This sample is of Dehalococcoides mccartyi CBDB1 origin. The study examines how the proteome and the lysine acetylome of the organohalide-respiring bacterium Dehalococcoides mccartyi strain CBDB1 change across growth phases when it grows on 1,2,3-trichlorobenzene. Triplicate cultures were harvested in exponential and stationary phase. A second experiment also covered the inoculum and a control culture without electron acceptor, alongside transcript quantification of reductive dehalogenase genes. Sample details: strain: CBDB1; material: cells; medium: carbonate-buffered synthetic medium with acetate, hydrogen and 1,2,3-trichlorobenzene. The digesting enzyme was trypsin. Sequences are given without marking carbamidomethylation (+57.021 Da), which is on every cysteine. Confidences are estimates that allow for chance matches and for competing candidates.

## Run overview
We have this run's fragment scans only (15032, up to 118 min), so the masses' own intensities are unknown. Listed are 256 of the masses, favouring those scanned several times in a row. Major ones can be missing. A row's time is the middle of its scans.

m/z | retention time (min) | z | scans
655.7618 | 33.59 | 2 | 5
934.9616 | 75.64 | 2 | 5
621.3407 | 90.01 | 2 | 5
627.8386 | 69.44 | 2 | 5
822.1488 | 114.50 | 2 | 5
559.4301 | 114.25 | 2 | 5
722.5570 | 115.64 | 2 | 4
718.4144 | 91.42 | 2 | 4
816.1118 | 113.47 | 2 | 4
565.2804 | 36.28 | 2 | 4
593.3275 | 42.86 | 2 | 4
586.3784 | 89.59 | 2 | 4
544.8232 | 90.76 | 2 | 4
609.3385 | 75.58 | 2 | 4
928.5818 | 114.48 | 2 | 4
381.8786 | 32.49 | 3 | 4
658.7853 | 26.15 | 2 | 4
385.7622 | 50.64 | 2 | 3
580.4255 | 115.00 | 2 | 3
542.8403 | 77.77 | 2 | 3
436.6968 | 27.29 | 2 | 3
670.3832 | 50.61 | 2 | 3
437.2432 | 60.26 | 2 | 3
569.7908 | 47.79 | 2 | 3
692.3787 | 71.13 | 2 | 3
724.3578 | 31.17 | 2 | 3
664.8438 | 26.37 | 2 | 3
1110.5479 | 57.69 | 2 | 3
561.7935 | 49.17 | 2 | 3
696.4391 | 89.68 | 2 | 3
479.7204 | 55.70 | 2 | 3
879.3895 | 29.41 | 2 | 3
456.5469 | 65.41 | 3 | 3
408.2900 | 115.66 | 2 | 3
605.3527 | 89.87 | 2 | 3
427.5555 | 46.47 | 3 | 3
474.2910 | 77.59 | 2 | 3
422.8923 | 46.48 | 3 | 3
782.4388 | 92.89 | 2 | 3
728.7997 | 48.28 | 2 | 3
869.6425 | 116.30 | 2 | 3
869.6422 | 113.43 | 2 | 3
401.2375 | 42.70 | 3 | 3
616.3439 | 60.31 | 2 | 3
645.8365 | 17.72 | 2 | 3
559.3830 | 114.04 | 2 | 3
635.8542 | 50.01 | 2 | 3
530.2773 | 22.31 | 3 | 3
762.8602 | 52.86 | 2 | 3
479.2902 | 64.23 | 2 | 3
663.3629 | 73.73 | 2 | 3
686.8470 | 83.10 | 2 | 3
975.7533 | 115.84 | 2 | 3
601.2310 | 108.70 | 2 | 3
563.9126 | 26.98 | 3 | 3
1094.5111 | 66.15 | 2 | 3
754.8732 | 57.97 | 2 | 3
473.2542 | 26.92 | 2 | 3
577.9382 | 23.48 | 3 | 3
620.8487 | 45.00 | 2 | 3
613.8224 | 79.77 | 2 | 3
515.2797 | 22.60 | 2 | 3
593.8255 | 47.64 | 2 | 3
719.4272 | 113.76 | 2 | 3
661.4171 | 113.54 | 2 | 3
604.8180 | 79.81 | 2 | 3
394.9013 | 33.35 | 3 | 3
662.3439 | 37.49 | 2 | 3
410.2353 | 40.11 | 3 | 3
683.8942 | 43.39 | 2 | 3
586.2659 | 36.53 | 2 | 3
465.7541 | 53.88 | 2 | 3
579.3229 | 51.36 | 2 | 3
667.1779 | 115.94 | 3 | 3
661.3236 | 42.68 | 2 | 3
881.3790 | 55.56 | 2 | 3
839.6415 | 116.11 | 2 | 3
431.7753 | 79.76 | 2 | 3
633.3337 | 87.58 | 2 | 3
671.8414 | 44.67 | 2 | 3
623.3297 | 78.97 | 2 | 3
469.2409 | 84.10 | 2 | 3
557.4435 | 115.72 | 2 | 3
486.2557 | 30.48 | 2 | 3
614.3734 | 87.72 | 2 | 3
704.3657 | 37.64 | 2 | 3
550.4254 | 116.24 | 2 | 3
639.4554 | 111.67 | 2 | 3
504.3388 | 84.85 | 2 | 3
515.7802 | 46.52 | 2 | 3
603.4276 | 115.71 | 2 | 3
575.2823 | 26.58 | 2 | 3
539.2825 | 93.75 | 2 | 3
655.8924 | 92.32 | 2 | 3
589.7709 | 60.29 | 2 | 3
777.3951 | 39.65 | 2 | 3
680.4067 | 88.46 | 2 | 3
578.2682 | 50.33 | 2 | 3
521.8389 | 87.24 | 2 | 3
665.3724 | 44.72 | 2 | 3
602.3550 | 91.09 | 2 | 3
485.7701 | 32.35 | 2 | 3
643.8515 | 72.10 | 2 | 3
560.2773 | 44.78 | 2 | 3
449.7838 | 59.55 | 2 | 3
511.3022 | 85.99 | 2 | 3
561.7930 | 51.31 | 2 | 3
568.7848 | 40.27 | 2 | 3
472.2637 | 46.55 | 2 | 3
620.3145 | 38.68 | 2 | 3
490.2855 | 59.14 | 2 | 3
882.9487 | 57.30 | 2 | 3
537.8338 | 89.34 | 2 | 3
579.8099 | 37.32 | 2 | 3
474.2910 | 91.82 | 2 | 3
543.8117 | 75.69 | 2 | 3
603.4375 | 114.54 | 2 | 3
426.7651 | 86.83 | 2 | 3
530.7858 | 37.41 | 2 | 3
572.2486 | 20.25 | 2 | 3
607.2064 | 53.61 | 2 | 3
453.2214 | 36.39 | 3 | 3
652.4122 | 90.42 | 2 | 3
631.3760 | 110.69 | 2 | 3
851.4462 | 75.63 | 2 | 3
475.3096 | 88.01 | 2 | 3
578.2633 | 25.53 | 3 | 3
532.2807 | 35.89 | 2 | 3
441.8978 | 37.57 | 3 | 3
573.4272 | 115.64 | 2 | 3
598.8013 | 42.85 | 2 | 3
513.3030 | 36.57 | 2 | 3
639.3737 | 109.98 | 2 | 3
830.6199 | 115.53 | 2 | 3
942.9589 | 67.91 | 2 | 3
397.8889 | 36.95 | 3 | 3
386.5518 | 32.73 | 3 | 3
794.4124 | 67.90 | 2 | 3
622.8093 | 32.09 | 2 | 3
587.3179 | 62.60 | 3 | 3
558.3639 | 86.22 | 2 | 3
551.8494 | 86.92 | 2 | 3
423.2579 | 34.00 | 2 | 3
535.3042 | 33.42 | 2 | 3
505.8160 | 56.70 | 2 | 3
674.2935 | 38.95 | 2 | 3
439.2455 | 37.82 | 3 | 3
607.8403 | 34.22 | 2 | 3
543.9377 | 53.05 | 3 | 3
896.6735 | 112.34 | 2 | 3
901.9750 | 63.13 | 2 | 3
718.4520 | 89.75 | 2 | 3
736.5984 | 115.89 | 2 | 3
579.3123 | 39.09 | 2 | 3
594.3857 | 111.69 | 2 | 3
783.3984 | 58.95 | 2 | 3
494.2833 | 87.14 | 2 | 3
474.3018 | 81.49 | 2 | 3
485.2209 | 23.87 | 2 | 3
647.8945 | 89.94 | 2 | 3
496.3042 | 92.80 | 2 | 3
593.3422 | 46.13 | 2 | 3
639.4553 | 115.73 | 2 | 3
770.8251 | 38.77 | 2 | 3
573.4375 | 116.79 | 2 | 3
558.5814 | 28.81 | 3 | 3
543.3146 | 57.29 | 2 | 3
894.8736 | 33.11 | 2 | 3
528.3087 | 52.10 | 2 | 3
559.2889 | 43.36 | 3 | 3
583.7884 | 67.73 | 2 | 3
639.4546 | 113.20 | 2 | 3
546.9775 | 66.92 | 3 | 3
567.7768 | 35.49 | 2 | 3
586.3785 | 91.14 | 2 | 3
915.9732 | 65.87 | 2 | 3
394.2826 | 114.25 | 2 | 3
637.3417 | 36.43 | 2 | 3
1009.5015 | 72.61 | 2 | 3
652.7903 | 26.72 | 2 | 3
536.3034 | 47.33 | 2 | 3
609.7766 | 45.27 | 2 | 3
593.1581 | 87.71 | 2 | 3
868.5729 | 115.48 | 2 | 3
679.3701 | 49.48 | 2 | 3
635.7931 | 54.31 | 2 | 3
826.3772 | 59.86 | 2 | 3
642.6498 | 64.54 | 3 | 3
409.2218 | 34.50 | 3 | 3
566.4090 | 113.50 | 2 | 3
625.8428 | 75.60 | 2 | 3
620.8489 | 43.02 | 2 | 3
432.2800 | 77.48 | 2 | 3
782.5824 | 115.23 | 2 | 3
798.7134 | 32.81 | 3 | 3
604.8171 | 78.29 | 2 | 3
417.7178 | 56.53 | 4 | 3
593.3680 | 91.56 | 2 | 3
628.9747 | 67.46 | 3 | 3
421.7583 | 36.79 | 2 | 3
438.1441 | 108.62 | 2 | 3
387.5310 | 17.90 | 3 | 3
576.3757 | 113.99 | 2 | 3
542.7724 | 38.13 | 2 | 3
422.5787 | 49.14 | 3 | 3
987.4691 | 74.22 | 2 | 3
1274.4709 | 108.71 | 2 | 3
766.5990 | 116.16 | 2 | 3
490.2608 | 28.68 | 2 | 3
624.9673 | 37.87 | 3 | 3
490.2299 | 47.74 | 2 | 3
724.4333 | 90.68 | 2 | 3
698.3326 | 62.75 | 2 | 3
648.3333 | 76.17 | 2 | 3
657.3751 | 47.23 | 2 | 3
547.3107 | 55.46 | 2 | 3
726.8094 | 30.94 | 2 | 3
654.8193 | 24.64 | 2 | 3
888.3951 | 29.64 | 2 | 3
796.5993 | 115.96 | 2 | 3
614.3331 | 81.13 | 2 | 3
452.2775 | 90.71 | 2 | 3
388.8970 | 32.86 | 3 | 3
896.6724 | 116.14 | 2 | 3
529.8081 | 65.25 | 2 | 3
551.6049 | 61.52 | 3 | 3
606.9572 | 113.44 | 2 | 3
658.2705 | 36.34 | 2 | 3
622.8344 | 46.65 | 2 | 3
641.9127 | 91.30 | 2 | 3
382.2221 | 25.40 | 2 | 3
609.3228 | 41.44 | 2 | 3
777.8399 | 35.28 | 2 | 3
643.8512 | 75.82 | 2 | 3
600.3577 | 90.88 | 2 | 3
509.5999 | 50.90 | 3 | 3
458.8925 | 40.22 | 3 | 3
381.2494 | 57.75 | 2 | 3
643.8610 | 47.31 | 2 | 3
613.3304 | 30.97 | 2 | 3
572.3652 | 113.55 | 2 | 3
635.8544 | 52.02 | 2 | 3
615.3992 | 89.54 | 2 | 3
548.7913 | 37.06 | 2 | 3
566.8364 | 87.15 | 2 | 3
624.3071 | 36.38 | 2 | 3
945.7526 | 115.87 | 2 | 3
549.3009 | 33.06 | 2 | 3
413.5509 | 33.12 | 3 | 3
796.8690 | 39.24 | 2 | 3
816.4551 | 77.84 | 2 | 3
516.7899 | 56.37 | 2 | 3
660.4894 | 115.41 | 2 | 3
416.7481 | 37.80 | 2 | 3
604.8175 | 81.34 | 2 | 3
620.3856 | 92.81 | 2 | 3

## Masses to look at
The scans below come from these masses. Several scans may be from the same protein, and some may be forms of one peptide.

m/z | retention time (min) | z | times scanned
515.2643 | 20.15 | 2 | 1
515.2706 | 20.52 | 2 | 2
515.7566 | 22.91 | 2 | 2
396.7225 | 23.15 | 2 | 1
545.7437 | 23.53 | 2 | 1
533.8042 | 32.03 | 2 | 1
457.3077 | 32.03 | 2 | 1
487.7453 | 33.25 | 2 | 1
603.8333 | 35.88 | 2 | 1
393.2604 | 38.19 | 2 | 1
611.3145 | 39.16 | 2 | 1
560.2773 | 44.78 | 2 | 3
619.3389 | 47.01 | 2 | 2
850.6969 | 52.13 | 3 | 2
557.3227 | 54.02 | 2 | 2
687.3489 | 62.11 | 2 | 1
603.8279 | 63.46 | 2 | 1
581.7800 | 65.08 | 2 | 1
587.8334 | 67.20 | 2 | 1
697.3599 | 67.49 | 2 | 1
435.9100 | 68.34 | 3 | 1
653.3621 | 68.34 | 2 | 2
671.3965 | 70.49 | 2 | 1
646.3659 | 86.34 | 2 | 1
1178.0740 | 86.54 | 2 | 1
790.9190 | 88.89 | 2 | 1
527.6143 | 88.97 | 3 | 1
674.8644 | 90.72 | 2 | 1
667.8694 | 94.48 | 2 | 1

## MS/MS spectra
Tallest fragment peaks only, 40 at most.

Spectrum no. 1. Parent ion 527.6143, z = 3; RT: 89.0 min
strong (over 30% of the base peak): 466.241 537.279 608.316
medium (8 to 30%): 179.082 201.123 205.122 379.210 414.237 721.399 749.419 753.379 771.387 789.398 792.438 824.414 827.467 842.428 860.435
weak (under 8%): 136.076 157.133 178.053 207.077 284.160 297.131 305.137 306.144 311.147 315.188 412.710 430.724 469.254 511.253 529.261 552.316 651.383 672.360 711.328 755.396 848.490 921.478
Putative IDs:
#1 LSTASSLEALAASFGR: 99%
From: Formate dehydrogenase, major subunit (fdnG, A0A916KLL6)
Fragment matches:
mz,ion
379.210,y(3)
466.241,y(4)
537.279,y(5)
608.316,y(6)
721.399,y(7)
792.438,y(8)
921.478,y(9)
201.123,b(2)
789.398,b(8)
860.435,b(9)
284.160,b(3)-H2O
529.261,b(6)-H2O
771.387,b(8)-H2O
842.428,b(9)-H2O
306.144,int. ASF

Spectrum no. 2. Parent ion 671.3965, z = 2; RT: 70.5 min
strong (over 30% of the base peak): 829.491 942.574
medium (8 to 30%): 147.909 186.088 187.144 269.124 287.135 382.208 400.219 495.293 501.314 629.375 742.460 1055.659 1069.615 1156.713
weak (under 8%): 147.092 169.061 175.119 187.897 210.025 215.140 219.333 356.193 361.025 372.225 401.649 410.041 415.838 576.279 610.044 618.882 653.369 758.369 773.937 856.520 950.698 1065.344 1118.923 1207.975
Putative IDs:
#1 GQTLISLQQVVR: 99%
From: RNA-binding protein KhpB (khpB, A0A142VAF0)
Fragment matches:
mz,ion
175.119,y(1)
501.314,y(4)
629.375,y(5)
742.460,y(6)
829.491,y(7)
942.574,y(8)
1055.659,y(9)
1156.713,y(10)
186.088,b(2)
287.135,b(3)
400.219,b(4)
169.061,b(2)-NH3
269.124,b(3)-H2O
382.208,b(4)-H2O
495.293,b(5)-H2O
372.225,a(4)
187.144,int. TL-CO
215.140,int. TL
356.193,int. QQV

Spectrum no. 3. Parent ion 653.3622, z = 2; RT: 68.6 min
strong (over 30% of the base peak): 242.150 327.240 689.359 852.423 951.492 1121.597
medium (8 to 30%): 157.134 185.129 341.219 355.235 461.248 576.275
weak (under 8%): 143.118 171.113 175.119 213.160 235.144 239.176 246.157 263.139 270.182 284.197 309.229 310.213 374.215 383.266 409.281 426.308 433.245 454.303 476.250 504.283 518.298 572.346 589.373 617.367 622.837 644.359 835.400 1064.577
Putative IDs:
#1 ALGIVYLDSQAR: 99%
From: Formate dehydrogenase, major subunit (fdnG, A0A916KLL6)
Fragment matches:
mz,ion
175.119,y(1)
246.157,y(2)
374.215,y(3)
461.248,y(4)
576.275,y(5)
689.359,y(6)
852.423,y(7)
951.492,y(8)
476.250,y(8)^2
1064.577,y(9)
1121.597,y(10)
185.129,b(2)
242.150,b(3)
355.235,b(4)
454.303,b(5)
617.367,b(6)
835.400,y(7)-NH3
157.134,a(2)
327.240,a(4)
426.308,a(5)
589.373,a(6)
644.359,prec-H2O^2
143.118,int. LG-CO
171.113,int. LG
213.160,int. IV
235.144,int. VY-CO
263.139,int. VY
270.182,int. GIV
284.197,int. LGI
383.266,int. LGIV
433.245,int. GIVY

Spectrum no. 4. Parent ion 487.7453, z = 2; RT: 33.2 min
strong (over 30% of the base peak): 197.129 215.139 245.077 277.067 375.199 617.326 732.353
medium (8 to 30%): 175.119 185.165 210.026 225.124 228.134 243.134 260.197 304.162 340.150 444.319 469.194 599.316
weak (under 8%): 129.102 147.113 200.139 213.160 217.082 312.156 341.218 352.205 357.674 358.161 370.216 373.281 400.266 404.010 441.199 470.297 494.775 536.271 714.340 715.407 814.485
Putative IDs:
#1 ELDEIAER: 99%
From: Methionine aminopeptidase (map, A0A916KM00)
Fragment matches:
mz,ion
175.119,y(1)
304.162,y(2)
375.199,y(3)
617.326,y(5)
732.353,y(6)
243.134,b(2)
358.161,b(3)
599.316,y(5)-H2O
714.340,y(6)-H2O
357.674,y(6)-H2O^2
225.124,b(2)-H2O
340.150,b(3)-H2O
469.194,b(4)-H2O
215.139,a(2)
217.082,int. DE-CO
245.077,int. DE

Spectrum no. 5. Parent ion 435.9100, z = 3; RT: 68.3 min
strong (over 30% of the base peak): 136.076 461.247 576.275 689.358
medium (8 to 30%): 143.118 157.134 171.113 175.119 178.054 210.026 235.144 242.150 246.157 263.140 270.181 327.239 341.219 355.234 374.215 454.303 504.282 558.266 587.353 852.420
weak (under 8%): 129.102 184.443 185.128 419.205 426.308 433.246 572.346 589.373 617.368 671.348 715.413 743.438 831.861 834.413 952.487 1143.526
The same neutral mass as scan 3, at another charge and at about the same time. The peaks in common include that scan's b(6), y(1), y(2), y(3), y(4), y(5), y(6) and y(7).
Putative IDs:
#1 ALGIVYLDSQAR: 99%
From: Formate dehydrogenase, major subunit (fdnG, A0A916KLL6)
Fragment matches:
mz,ion
175.119,y(1)
246.157,y(2)
374.215,y(3)
461.247,y(4)
576.275,y(5)
689.358,y(6)
852.420,y(7)
185.128,b(2)
242.150,b(3)
355.234,b(4)
454.303,b(5)
617.368,b(6)
558.266,y(5)-H2O
671.348,y(6)-H2O
834.413,y(7)-H2O
157.134,a(2)
327.239,a(4)
426.308,a(5)
589.373,a(6)
143.118,int. LG-CO
171.113,int. LG
235.144,int. VY-CO
263.140,int. VY
270.181,int. GIV
433.246,int. GIVY
136.076,immonium Y

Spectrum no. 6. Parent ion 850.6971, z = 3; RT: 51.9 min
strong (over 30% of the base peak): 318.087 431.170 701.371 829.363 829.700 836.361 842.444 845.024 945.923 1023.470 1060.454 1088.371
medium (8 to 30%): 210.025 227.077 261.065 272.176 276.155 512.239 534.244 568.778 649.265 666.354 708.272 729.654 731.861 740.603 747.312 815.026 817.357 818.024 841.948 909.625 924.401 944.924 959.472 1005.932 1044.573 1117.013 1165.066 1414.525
Putative IDs: none found

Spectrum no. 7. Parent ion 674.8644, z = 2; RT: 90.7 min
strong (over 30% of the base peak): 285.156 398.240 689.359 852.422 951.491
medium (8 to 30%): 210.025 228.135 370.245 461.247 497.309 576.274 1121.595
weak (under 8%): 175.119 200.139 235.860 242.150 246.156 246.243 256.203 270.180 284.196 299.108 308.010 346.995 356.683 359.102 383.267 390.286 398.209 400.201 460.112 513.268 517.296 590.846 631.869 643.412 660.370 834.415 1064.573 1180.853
Relative to scan 3, this peptide measures about 43.00 Da heavier. Shared peaks include scan 3's y(2), y(4), y(5), y(6), y(7), y(8), y(9) and y(10). Moved by the same mass: that scan's b(2) to 228.135, b(3) to 285.156, b(4) to 398.240, b(5) to 497.309, b(6) to 660.370.
Putative IDs:
#1 [Carbamyl]-ALGIVYLDSQAR: 90%
From: Formate dehydrogenase, major subunit (fdnG, A0A916KLL6)
Fragment matches:
mz,ion
175.119,y(1)
246.156,y(2)
461.247,y(4)
576.274,y(5)
689.359,y(6)
852.422,y(7)
951.491,y(8)
1064.573,y(9)
1121.595,y(10)
228.135,b(2)
285.156,b(3)
398.240,b(4)
497.309,b(5)
660.370,b(6)
834.415,y(7)-H2O
200.139,a(2)
370.245,a(4)
270.180,int. GIV
284.196,int. LGI
383.267,int. LGIV

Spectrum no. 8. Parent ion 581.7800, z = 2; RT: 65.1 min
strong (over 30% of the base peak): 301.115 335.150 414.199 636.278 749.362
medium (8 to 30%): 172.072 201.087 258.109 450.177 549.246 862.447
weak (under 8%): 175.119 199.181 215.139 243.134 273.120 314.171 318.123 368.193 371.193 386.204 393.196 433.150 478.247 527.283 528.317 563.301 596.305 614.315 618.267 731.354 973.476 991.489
Putative IDs:
#1 [Carbamyl]-GAELISVDCR: 90%
From: Formate dehydrogenase, major subunit (fdnG, A0A916KLL6)
Fragment matches:
mz,ion
175.119,y(1)
335.150,y(2)
450.177,y(3)
549.246,y(4)
636.278,y(5)
749.362,y(6)
862.447,y(7)
991.489,y(8)
172.072,b(2)
301.115,b(3)
414.199,b(4)
527.283,b(5)
614.315,b(6)
318.123,y(2)-NH3
433.150,y(3)-NH3
618.267,y(5)-H2O
731.354,y(6)-H2O
973.476,y(8)-H2O
596.305,b(6)-H2O
273.120,a(3)
386.204,a(4)
201.087,int. AE
215.139,int. EL-CO
243.134,int. EL
314.171,int. AEL

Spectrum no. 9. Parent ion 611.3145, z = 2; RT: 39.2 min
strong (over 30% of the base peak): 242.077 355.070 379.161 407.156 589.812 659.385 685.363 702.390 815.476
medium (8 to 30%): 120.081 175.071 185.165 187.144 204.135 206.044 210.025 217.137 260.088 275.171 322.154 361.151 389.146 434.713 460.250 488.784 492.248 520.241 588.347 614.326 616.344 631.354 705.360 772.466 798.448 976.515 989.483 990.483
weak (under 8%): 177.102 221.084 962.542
Putative IDs:
#1 DSGFIAK[Carbamyl]NAAGK: 90%
From: Formate dehydrogenase, major subunit (fdnG, A0A916KLL6)
Fragment matches:
mz,ion
204.135,y(2)
275.171,y(3)
460.250,y(5)
631.354,y(6)
702.390,y(7)
815.476,y(8)
962.542,y(9)
260.088,b(3)
407.156,b(4)
520.241,b(5)
614.326,y(6)-NH3
685.363,y(7)-NH3
798.448,y(8)-NH3
242.077,b(3)-H2O
389.146,b(4)-H2O
175.071,a(2)
379.161,a(4)
492.248,a(5)
120.081,immonium F

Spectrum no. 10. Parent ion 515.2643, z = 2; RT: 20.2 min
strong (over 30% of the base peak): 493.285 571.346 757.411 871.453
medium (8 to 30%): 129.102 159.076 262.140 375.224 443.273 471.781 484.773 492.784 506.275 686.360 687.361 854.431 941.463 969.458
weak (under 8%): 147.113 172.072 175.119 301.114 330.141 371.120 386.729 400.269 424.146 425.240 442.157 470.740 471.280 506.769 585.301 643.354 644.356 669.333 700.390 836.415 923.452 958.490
Putative IDs:
#1 ASNGEPVIDK: 99%
From: Formate dehydrogenase, major subunit (fdnG, A0A916KLL6)
Fragment matches:
mz,ion
147.113,y(1)
262.140,y(2)
375.224,y(3)
571.346,y(5)
700.390,y(6)
757.411,y(7)
871.453,y(8)
958.490,y(9)
159.076,b(2)
330.141,b(4)
129.102,y(1)-H2O
854.431,y(8)-NH3
941.463,y(9)-NH3
470.740,y(9)-H2O^2
442.157,b(5)-NH3
172.072,int. NG
301.114,int. NGE
425.240,int. PVID

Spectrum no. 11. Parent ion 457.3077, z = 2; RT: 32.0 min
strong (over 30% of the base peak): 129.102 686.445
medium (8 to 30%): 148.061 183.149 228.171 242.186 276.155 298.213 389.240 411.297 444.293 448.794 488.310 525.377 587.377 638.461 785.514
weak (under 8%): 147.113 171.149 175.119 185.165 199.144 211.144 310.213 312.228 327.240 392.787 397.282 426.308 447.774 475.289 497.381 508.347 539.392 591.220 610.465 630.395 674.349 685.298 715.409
Putative IDs:
#1 KVVVVLKE: 99%
From: RNA-binding protein KhpB (khpB, A0A142VAF0)
Fragment matches:
mz,ion
148.061,y(1)
276.155,y(2)
389.240,y(3)
488.310,y(4)
587.377,y(5)
686.445,y(6)
785.514,y(7)
228.171,b(2)
327.240,b(3)
426.308,b(4)
525.377,b(5)
638.461,b(6)
211.144,b(2)-NH3
310.213,b(3)-NH3
508.347,b(5)-NH3
497.381,a(5)
610.465,a(6)
448.794,prec-NH3^2
171.149,int. VV-CO
199.144,int. VV
242.186,int. LK
298.213,int. VVV
312.228,int. VVL
397.282,int. VVVV
411.297,int. VVVL

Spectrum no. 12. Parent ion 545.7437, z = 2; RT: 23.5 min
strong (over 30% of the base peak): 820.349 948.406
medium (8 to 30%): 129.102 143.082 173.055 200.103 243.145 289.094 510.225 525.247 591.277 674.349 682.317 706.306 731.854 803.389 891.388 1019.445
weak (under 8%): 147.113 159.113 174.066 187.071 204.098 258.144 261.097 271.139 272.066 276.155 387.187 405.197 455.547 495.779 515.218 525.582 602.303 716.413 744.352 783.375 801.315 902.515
Putative IDs:
#1 AAGANDWEEK: 99%
From: Formate dehydrogenase, major subunit (fdnG, A0A916KLL6)
Fragment matches:
mz,ion
147.113,y(1)
276.155,y(2)
405.197,y(3)
591.277,y(4)
706.306,y(5)
820.349,y(6)
891.388,y(7)
948.406,y(8)
1019.445,y(9)
510.225,y(9)^2
143.082,b(2)
200.103,b(3)
271.139,b(4)
129.102,y(1)-H2O
258.144,y(2)-H2O
387.187,y(3)-H2O
243.145,a(4)

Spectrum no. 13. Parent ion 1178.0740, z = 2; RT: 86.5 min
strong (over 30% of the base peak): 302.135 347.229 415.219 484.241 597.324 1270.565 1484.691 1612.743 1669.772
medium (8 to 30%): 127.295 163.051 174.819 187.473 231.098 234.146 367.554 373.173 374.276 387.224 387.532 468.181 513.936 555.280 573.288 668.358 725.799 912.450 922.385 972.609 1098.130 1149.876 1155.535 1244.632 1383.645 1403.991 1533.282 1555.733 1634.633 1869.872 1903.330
Putative IDs:
#1 TEAIASLGGATLDNEECYLLSK: 99%
From: Formate dehydrogenase, major subunit (fdnG, A0A916KLL6)
Fragment matches:
mz,ion
234.146,y(2)
347.229,y(3)
912.450,y(7)
1155.535,y(9)
1270.565,y(10)
1383.645,y(11)
1484.691,y(12)
1555.733,y(13)
1612.743,y(14)
1669.772,y(15)
231.098,b(2)
302.135,b(3)
415.219,b(4)
573.288,b(6)
555.280,b(6)-H2O
668.358,b(7)-H2O
387.224,a(4)

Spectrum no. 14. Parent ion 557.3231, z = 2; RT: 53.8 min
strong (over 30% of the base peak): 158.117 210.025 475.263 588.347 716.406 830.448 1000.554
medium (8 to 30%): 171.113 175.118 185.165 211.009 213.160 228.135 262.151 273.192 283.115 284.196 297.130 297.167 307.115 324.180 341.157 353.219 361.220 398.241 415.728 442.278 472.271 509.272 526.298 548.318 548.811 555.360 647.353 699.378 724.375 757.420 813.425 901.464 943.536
Putative IDs:
#1 LGLNQLNVSR: 99%
From: RNA-binding protein KhpB (khpB, A0A142VAF0)
Fragment matches:
mz,ion
175.118,y(1)
262.151,y(2)
361.220,y(3)
475.263,y(4)
588.347,y(5)
716.406,y(6)
830.448,y(7)
415.728,y(7)^2
943.536,y(8)
472.271,y(8)^2
1000.554,y(9)
171.113,b(2)
284.196,b(3)
398.241,b(4)
526.298,b(5)
699.378,y(6)-NH3
813.425,y(7)-NH3
509.272,b(5)-NH3
548.318,prec-H2O^2
548.811,prec-NH3^2
228.135,int. LN

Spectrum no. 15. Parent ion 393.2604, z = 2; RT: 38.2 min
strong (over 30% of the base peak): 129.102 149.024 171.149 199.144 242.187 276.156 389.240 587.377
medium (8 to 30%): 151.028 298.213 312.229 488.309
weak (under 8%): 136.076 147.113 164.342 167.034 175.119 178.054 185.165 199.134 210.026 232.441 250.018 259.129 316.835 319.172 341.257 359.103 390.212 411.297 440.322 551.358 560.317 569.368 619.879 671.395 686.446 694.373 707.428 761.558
Compared with scan 11, the neutral mass is about 128.09 Da lighter. The peaks in common include that scan's y(2), y(3), y(4), y(5) and y(6). Moved by the same mass: that scan's b(3) to 199.144 (b(2) here), b(4) to 298.213 (b(3) here).
Putative IDs:
#1 VVVVLKE: 99%
From: RNA-binding protein KhpB (khpB, A0A142VAF0)
Fragment matches:
mz,ion
276.156,y(2)
389.240,y(3)
488.309,y(4)
587.377,y(5)
686.446,y(6)
199.144,b(2)
298.213,b(3)
259.129,y(2)-NH3
569.368,y(5)-H2O
171.149,a(2)
242.187,int. LK
312.229,int. VVL
341.257,int. VLK
411.297,int. VVVL
440.322,int. VVLK

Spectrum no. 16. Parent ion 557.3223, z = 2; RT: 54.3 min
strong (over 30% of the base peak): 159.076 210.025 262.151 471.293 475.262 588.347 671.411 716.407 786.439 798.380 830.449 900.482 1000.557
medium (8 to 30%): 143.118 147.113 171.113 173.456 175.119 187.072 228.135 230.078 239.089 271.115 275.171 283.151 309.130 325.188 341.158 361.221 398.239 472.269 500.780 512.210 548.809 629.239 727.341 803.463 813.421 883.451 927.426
Same precursor as scan 14. Shared peaks include scan 14's y(2), y(3), y(4), y(5), y(6), y(7), y(8)^2 and y(9).
Putative IDs:
#1 LGLNQLNVSR: 99%
From: RNA-binding protein KhpB (khpB, A0A142VAF0)
Fragment matches:
mz,ion
175.119,y(1)
262.151,y(2)
361.221,y(3)
475.262,y(4)
588.347,y(5)
716.407,y(6)
830.449,y(7)
472.269,y(8)^2
1000.557,y(9)
500.780,y(9)^2
171.113,b(2)
398.239,b(4)
813.421,y(7)-NH3
143.118,a(2)
548.809,prec-NH3^2
228.135,int. LN

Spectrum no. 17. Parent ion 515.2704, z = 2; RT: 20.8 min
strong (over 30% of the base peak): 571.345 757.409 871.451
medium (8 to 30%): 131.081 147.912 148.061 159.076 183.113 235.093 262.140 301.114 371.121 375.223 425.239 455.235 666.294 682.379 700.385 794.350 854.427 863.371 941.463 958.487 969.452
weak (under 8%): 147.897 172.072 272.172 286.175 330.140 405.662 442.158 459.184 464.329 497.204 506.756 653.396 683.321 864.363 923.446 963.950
Same precursor as scan 10. Shared peaks include that scan's b(4), y(2), y(3), y(5), y(6), y(7), y(8) and y(9).
Putative IDs:
#1 ASNGEPVIDK: 90%
From: Formate dehydrogenase, major subunit (fdnG, A0A916KLL6)
Fragment matches:
mz,ion
262.140,y(2)
375.223,y(3)
571.345,y(5)
286.175,y(5)^2
700.385,y(6)
757.409,y(7)
871.451,y(8)
958.487,y(9)
159.076,b(2)
330.140,b(4)
459.184,b(5)
682.379,y(6)-H2O
854.427,y(8)-NH3
941.463,y(9)-NH3
442.158,b(5)-NH3
131.081,a(2)
506.756,prec-NH3^2
172.072,int. NG
301.114,int. NGE
425.239,int. PVID

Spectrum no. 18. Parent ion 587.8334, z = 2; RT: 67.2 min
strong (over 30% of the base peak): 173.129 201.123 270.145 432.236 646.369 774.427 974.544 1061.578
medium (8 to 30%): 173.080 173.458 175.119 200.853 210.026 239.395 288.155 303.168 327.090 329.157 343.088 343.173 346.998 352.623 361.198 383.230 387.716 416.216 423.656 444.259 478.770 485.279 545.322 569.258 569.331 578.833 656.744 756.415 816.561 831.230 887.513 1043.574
Putative IDs:
#1 LSSLQTLAWR: 99%
From: RNA-binding protein KhpB (khpB, A0A142VAF0)
Fragment matches:
mz,ion
175.119,y(1)
361.198,y(2)
432.236,y(3)
545.322,y(4)
646.369,y(5)
774.427,y(6)
387.716,y(6)^2
887.513,y(7)
444.259,y(7)^2
974.544,y(8)
1061.578,y(9)
201.123,b(2)
288.155,b(3)
756.415,y(6)-H2O
478.770,y(8)-H2O^2
1043.574,y(9)-H2O
270.145,b(3)-H2O
383.230,b(4)-H2O
173.129,a(2)
578.833,prec-H2O^2
416.216,int. SSLQ

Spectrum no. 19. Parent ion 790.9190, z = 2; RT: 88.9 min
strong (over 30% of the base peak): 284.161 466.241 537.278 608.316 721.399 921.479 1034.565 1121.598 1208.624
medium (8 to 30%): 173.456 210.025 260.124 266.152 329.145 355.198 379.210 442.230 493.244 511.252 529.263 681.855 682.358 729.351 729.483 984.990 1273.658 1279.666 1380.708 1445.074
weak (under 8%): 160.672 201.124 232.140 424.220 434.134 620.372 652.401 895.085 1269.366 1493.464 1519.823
The same neutral mass as scan 1, at another charge and at about the same time. The peaks in common include scan 1's b(2), y(3), y(4), y(5), y(6), y(7) and y(9).
Putative IDs:
#1 LSTASSLEALAASFGR: 99%
From: Formate dehydrogenase, major subunit (fdnG, A0A916KLL6)
Fragment matches:
mz,ion
232.140,y(2)
379.210,y(3)
466.241,y(4)
537.278,y(5)
608.316,y(6)
721.399,y(7)
921.479,y(9)
1034.565,y(10)
1121.598,y(11)
1208.624,y(12)
1279.666,y(13)
1380.708,y(14)
201.124,b(2)
681.855,y(14)-H2O^2
284.161,b(3)-H2O
355.198,b(4)-H2O
442.230,b(5)-H2O
529.263,b(6)-H2O
260.124,int. STA
682.358,y(14)-H2O^2+i

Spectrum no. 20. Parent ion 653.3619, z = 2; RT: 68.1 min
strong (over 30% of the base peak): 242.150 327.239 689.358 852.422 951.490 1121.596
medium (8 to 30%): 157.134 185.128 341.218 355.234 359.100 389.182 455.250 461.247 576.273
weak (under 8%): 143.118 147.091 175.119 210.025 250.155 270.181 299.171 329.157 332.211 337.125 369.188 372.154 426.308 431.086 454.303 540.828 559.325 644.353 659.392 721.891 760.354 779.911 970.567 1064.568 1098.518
The same precursor as scan 3. Shared peaks include that scan's y(1), y(4), y(5), y(6), y(7), y(8), y(9) and y(10).
Putative IDs:
#1 ALGIVYLDSQAR: 99%
From: Formate dehydrogenase, major subunit (fdnG, A0A916KLL6)
Fragment matches:
mz,ion
175.119,y(1)
461.247,y(4)
576.273,y(5)
689.358,y(6)
852.422,y(7)
951.490,y(8)
1064.568,y(9)
1121.596,y(10)
185.128,b(2)
242.150,b(3)
355.234,b(4)
454.303,b(5)
157.134,a(2)
327.239,a(4)
426.308,a(5)
644.353,prec-H2O^2
270.181,int. GIV

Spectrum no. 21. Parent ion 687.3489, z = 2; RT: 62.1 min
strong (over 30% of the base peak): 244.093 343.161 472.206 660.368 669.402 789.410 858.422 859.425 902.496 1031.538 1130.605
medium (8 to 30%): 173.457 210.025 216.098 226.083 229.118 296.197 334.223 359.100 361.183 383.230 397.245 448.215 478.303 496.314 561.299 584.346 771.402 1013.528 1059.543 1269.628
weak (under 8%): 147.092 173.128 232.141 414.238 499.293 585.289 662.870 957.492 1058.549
Putative IDs:
#1 NEVEIEVLSEGR: 99%
From: RNA-binding protein KhpB (khpB, A0A142VAF0)
Fragment matches:
mz,ion
232.141,y(2)
361.183,y(3)
448.215,y(4)
561.299,y(5)
660.368,y(6)
789.410,y(7)
902.496,y(8)
1031.538,y(9)
1130.605,y(10)
244.093,b(2)
343.161,b(3)
472.206,b(4)
585.289,b(5)
771.402,y(7)-H2O
226.083,b(2)-H2O
216.098,a(2)
229.118,int. EV

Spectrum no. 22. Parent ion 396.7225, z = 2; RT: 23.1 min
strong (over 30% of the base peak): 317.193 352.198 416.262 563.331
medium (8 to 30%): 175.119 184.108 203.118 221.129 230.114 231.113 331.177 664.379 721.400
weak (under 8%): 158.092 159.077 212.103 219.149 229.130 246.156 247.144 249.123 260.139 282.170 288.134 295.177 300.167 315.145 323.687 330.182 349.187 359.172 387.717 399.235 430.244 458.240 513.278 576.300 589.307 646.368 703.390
Putative IDs:
#1 AGTFVAAR: 99%
From: Formate dehydrogenase, major subunit (fdnG, A0A916KLL6)
Fragment matches:
mz,ion
175.119,y(1)
246.156,y(2)
317.193,y(3)
416.262,y(4)
563.331,y(5)
282.170,y(5)^2
664.379,y(6)
721.400,y(7)
230.114,b(3)
158.092,y(1)-NH3
229.130,y(2)-NH3
300.167,y(3)-NH3
399.235,y(4)-NH3
646.368,y(6)-H2O
323.687,y(6)-H2O^2
703.390,y(7)-H2O
352.198,y(7)-H2O^2
212.103,b(3)-H2O
359.172,b(4)-H2O
458.240,b(5)-H2O
387.717,prec-H2O^2
159.077,int. GT
219.149,int. FV-CO
221.129,int. TF-CO
231.113,int. TF-H2O
247.144,int. FV
249.123,int. TF

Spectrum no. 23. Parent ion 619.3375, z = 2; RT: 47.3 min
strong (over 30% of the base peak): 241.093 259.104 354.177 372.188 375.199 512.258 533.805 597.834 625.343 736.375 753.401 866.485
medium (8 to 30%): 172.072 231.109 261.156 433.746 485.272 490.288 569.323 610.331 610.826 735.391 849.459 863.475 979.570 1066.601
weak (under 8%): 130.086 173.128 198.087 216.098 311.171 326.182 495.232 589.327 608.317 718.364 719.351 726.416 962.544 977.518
Putative IDs:
#1 [Carbamyl]-GASLIQLHNNK: 90%
From: Formate dehydrogenase, major subunit (fdnG, A0A916KLL6)
Fragment matches:
mz,ion
261.156,y(2)
375.199,y(3)
512.258,y(4)
625.343,y(5)
753.401,y(6)
866.485,y(7)
433.746,y(7)^2
979.570,y(8)
490.288,y(8)^2
1066.601,y(9)
533.805,y(9)^2
569.323,y(10)^2
172.072,b(2)
259.104,b(3)
372.188,b(4)
485.272,b(5)
726.416,b(7)
863.475,b(8)
977.518,b(9)
130.086,y(1)-NH3
495.232,y(4)-NH3
608.317,y(5)-NH3
736.375,y(6)-NH3
849.459,y(7)-NH3
962.544,y(8)-NH3
241.093,b(3)-H2O
354.177,b(4)-H2O
231.109,a(3)
610.331,prec-H2O^2
610.826,prec-NH3^2

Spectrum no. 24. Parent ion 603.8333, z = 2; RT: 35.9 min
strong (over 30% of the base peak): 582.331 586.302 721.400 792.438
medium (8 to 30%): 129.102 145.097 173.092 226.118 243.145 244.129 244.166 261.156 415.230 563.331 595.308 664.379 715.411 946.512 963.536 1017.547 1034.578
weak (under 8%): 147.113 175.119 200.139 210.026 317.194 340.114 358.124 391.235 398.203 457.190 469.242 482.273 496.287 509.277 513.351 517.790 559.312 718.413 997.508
Relative to scan 22, the neutral mass is about 414.22 Da heavier. Recurring here: scan 22's y(1), y(3), y(5), y(6) and y(7).
Putative IDs:
#1 TAAK[Carbamyl]AGTFVAAR: 90%
From: Formate dehydrogenase, major subunit (fdnG, A0A916KLL6)
Fragment matches:
mz,ion
175.119,y(1)
317.194,y(3)
563.331,y(5)
664.379,y(6)
721.400,y(7)
792.438,y(8)
963.536,y(9)
482.273,y(9)^2
1034.578,y(10)
517.790,y(10)^2
173.092,b(2)
244.129,b(3)
415.230,b(4)
946.512,y(9)-NH3
1017.547,y(10)-NH3
509.277,y(10)-NH3^2
226.118,b(3)-H2O
398.203,b(4)-NH3
469.242,b(5)-NH3
145.097,a(2)
243.145,int. AK[Carbamyl]

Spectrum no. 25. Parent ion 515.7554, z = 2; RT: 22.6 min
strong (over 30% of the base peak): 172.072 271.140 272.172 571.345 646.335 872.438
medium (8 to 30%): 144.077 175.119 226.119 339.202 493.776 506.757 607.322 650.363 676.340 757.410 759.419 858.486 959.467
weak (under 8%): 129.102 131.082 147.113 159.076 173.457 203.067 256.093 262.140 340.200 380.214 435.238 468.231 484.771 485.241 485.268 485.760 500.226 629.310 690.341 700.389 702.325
Against scan 17, this peptide measures about 0.97 Da heavier. The peaks in common include scan 17's b(2), y(2), y(5), y(6) and y(7). Moved by the same mass: scan 17's y(8) to 872.438, y(9) to 959.467.
Putative IDs:
#1 ASN[Deamidated]GEPVIDK: 99%
From: Formate dehydrogenase, major subunit (fdnG, A0A916KLL6)
Fragment matches:
mz,ion
147.113,y(1)
262.140,y(2)
571.345,y(5)
700.389,y(6)
757.410,y(7)
872.438,y(8)
959.467,y(9)
159.076,b(2)
129.102,y(1)-H2O
256.093,b(3)-H2O
131.082,a(2)
506.757,prec-H2O^2

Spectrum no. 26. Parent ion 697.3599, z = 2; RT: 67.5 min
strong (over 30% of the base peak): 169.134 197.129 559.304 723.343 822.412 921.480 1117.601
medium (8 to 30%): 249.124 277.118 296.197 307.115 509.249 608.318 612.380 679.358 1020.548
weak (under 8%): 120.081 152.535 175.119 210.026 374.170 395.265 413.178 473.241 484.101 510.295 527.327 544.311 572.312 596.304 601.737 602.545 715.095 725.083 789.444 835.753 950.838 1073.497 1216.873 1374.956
Putative IDs:
#1 FEPVVVDVNGYR: 99%
From: RNA-binding protein KhpB (khpB, A0A142VAF0)
Fragment matches:
mz,ion
175.119,y(1)
509.249,y(4)
608.318,y(5)
723.343,y(6)
822.412,y(7)
921.480,y(8)
1020.548,y(9)
1117.601,y(10)
559.304,y(10)^2
277.118,b(2)
374.170,b(3)
473.241,b(4)
572.312,b(5)
249.124,a(2)
544.311,a(5)
169.134,int. PV-CO
197.129,int. PV
296.197,int. PVV
395.265,int. PVVV
510.295,int. PVVVD
120.081,immonium F

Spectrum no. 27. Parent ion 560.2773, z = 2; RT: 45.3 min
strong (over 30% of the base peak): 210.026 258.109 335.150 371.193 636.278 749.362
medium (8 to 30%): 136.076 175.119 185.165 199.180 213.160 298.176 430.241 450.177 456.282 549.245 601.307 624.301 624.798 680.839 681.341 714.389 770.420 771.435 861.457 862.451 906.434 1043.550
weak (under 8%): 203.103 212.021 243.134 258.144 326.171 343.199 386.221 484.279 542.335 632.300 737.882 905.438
Against scan 8, the neutral mass is about 43.01 Da lighter. Shared peaks include scan 8's y(1), y(2), y(3), y(4), y(5), y(6) and y(7). Moved by the same mass: scan 8's b(3) to 258.109, b(4) to 371.193, b(5) to 484.279.
Putative IDs:
#1 GAELISVDCR: 99%
From: Formate dehydrogenase, major subunit (fdnG, A0A916KLL6)
Fragment matches:
mz,ion
175.119,y(1)
335.150,y(2)
450.177,y(3)
549.245,y(4)
636.278,y(5)
749.362,y(6)
862.451,y(7)
258.109,b(3)
371.193,b(4)
484.279,b(5)
343.199,a(4)
456.282,a(5)
243.134,int. EL

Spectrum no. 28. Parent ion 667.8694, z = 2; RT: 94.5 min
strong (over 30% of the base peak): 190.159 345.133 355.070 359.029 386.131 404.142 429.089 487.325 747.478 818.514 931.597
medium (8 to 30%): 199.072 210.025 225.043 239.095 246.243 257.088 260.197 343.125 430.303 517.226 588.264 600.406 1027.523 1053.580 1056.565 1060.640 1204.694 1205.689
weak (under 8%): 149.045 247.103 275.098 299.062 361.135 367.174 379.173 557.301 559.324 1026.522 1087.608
Putative IDs:
#1 [Carbamyl]-SGSEIAFIGGLIK: 85%
From: Formate dehydrogenase, major subunit (fdnG, A0A916KLL6)
Fragment matches:
mz,ion
260.197,y(2)
430.303,y(4)
487.325,y(5)
600.406,y(6)
747.478,y(7)
818.514,y(8)
931.597,y(9)
1060.640,y(10)
1204.694,y(12)
275.098,b(3)
404.142,b(4)
517.226,b(5)
588.264,b(6)
257.088,b(3)-H2O
386.131,b(4)-H2O
247.103,a(3)
1205.689,y(12)+i

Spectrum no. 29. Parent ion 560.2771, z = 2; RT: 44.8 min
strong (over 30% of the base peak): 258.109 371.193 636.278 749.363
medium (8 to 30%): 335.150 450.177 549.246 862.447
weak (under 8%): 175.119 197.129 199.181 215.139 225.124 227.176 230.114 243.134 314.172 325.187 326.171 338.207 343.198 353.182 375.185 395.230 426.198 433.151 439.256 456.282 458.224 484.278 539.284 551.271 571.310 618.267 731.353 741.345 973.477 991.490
Same precursor as scan 27. Shared peaks include scan 27's b(5), y(1), y(2), y(3), y(4), y(5), y(6) and y(7).
Putative IDs:
#1 GAELISVDCR: 99%
From: Formate dehydrogenase, major subunit (fdnG, A0A916KLL6)
Fragment matches:
mz,ion
175.119,y(1)
335.150,y(2)
450.177,y(3)
549.246,y(4)
636.278,y(5)
749.363,y(6)
375.185,y(6)^2
862.447,y(7)
991.490,y(8)
258.109,b(3)
371.193,b(4)
484.278,b(5)
571.310,b(6)
433.151,y(3)-NH3
618.267,y(5)-H2O
731.353,y(6)-H2O
973.477,y(8)-H2O
353.182,b(4)-H2O
230.114,a(3)
343.198,a(4)
456.282,a(5)
551.271,prec-H2O^2
199.181,int. LI-CO
215.139,int. EL-CO
225.124,int. EL-H2O
227.176,int. LI
243.134,int. EL
314.172,int. AEL

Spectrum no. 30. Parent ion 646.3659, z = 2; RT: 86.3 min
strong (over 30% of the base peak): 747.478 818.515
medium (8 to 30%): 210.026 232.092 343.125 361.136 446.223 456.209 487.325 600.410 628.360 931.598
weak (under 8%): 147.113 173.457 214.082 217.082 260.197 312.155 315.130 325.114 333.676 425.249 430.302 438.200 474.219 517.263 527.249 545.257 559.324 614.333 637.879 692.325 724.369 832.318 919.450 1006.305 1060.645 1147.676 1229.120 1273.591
Against scan 28, the neutral mass is about 43.01 Da lighter. Shared peaks include that scan's y(2), y(4), y(5), y(6), y(7), y(8), y(9) and y(10). Shifted by that mass: that scan's b(3) to 232.092, b(4) to 361.136, b(5) to 474.219, b(6) to 545.257.
Putative IDs:
#1 SGSEIAFIGGLIK: 99%
From: Formate dehydrogenase, major subunit (fdnG, A0A916KLL6)
Fragment matches:
mz,ion
147.113,y(1)
260.197,y(2)
430.302,y(4)
487.325,y(5)
600.410,y(6)
747.478,y(7)
818.515,y(8)
931.598,y(9)
1060.645,y(10)
1147.676,y(11)
232.092,b(3)
361.136,b(4)
474.219,b(5)
545.257,b(6)
692.325,b(7)
919.450,b(10)
214.082,b(3)-H2O
343.125,b(4)-H2O
456.209,b(5)-H2O
527.249,b(6)-H2O
446.223,a(5)
517.263,a(6)
217.082,int. SE

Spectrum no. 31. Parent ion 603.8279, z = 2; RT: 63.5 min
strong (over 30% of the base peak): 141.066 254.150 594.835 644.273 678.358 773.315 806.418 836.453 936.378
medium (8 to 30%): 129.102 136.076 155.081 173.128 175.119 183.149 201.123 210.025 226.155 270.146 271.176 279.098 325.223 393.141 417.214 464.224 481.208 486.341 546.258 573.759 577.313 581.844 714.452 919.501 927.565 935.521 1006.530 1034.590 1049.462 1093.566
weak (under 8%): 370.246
Relative to scan 18, this peptide measures about 31.99 Da heavier. Shared peaks include that scan's b(2) and y(1). Moved by the same mass: scan 18's y(3) to 464.224, y(4) to 577.313, y(5) to 678.358, y(6) to 806.418, y(7) to 919.501.
Putative IDs:
#1 LSSLQTLAW[Dioxidation]R: 90%
From: RNA-binding protein KhpB (khpB, A0A142VAF0)
Fragment matches:
mz,ion
175.119,y(1)
464.224,y(3)
577.313,y(4)
678.358,y(5)
806.418,y(6)
919.501,y(7)
1006.530,y(8)
1093.566,y(9)
201.123,b(2)
270.146,b(3)-H2O
173.128,a(2)

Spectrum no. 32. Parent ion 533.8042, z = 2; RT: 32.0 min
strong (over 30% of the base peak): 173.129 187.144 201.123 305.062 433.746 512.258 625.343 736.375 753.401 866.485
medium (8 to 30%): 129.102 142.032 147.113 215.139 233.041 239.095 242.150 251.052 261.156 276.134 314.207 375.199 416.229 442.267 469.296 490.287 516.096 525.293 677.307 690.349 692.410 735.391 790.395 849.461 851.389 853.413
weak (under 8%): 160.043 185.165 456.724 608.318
Against scan 23, the neutral mass is about 171.07 Da lighter. The peaks in common include scan 23's y(2), y(3), y(4), y(5), y(6), y(7), y(7)^2 and y(8)^2. Shifted by that mass: scan 23's b(4) to 201.123 (b(2) here), b(5) to 314.207 (b(3) here), b(8) to 692.410 (b(6) here).
Putative IDs:
#1 SLIQLHNNK: 99%
From: Formate dehydrogenase, major subunit (fdnG, A0A916KLL6)
Fragment matches:
mz,ion
147.113,y(1)
261.156,y(2)
375.199,y(3)
512.258,y(4)
625.343,y(5)
753.401,y(6)
866.485,y(7)
433.746,y(7)^2
490.287,y(8)^2
201.123,b(2)
314.207,b(3)
442.267,b(4)
692.410,b(6)
129.102,y(1)-H2O
608.318,y(5)-NH3
736.375,y(6)-NH3
849.461,y(7)-NH3
173.129,a(2)
525.293,prec-NH3^2
242.150,int. IQ

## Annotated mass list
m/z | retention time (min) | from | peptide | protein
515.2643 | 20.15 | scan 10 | ASNGEPVIDK | fdnG
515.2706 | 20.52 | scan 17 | ASNGEPVIDK | fdnG
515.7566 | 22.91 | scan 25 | ASN[Deamidated]GEPVIDK | fdnG
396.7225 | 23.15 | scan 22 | AGTFVAAR | fdnG
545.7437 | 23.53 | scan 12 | AAGANDWEEK | fdnG
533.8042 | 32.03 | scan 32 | SLIQLHNNK | fdnG
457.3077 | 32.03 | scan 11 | KVVVVLKE | khpB
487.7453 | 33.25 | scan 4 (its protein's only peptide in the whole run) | ELDEIAER | map (rests on one peptide)
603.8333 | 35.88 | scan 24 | TAAK[Carbamyl]AGTFVAAR | fdnG
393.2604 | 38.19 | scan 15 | VVVVLKE | khpB
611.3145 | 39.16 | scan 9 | DSGFIAK[Carbamyl]NAAGK | fdnG
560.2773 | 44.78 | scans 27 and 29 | GAELISVDCR | fdnG
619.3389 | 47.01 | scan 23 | [Carbamyl]-GASLIQLHNNK | fdnG
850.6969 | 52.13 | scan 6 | unlabelled | -
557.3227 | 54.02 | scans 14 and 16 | LGLNQLNVSR | khpB
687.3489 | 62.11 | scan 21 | NEVEIEVLSEGR | khpB
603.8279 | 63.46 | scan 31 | LSSLQTLAW[Dioxidation]R | khpB
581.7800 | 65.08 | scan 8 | [Carbamyl]-GAELISVDCR | fdnG
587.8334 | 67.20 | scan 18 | LSSLQTLAWR | khpB
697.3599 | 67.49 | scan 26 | FEPVVVDVNGYR | khpB
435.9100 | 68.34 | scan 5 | ALGIVYLDSQAR | fdnG
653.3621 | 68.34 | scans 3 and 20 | ALGIVYLDSQAR | fdnG
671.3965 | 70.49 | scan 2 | GQTLISLQQVVR | khpB
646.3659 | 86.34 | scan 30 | SGSEIAFIGGLIK | fdnG
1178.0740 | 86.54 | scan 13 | TEAIASLGGATLDNEECYLLSK | fdnG
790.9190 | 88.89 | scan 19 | LSTASSLEALAASFGR | fdnG
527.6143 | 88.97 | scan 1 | LSTASSLEALAASFGR | fdnG
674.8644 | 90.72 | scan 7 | [Carbamyl]-ALGIVYLDSQAR | fdnG
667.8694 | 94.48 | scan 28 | [Carbamyl]-SGSEIAFIGGLIK | fdnG

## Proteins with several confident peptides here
- Scans 1, 3, 5, 7, 8, 9, 10, 12, 13, 17, 19, 20, 22, 23, 24, 25, 27, 28, 29, 30 and 32: 12 peptides of Formate dehydrogenase, major subunit (fdnG, A0A916KLL6). These scans cover residues 92-102, 112-121, 139-150, 155-176, 180-207, 248-257, 261-285 and 347-356 of its 993 residues.
- Scans 2, 11, 14, 15, 16, 18, 21, 26 and 31: 7 peptides of RNA-binding protein KhpB (khpB, A0A142VAF0). These scans cover residues 17-38, 127-138, 148-159, 163-172 and 219-226 of its 226 residues.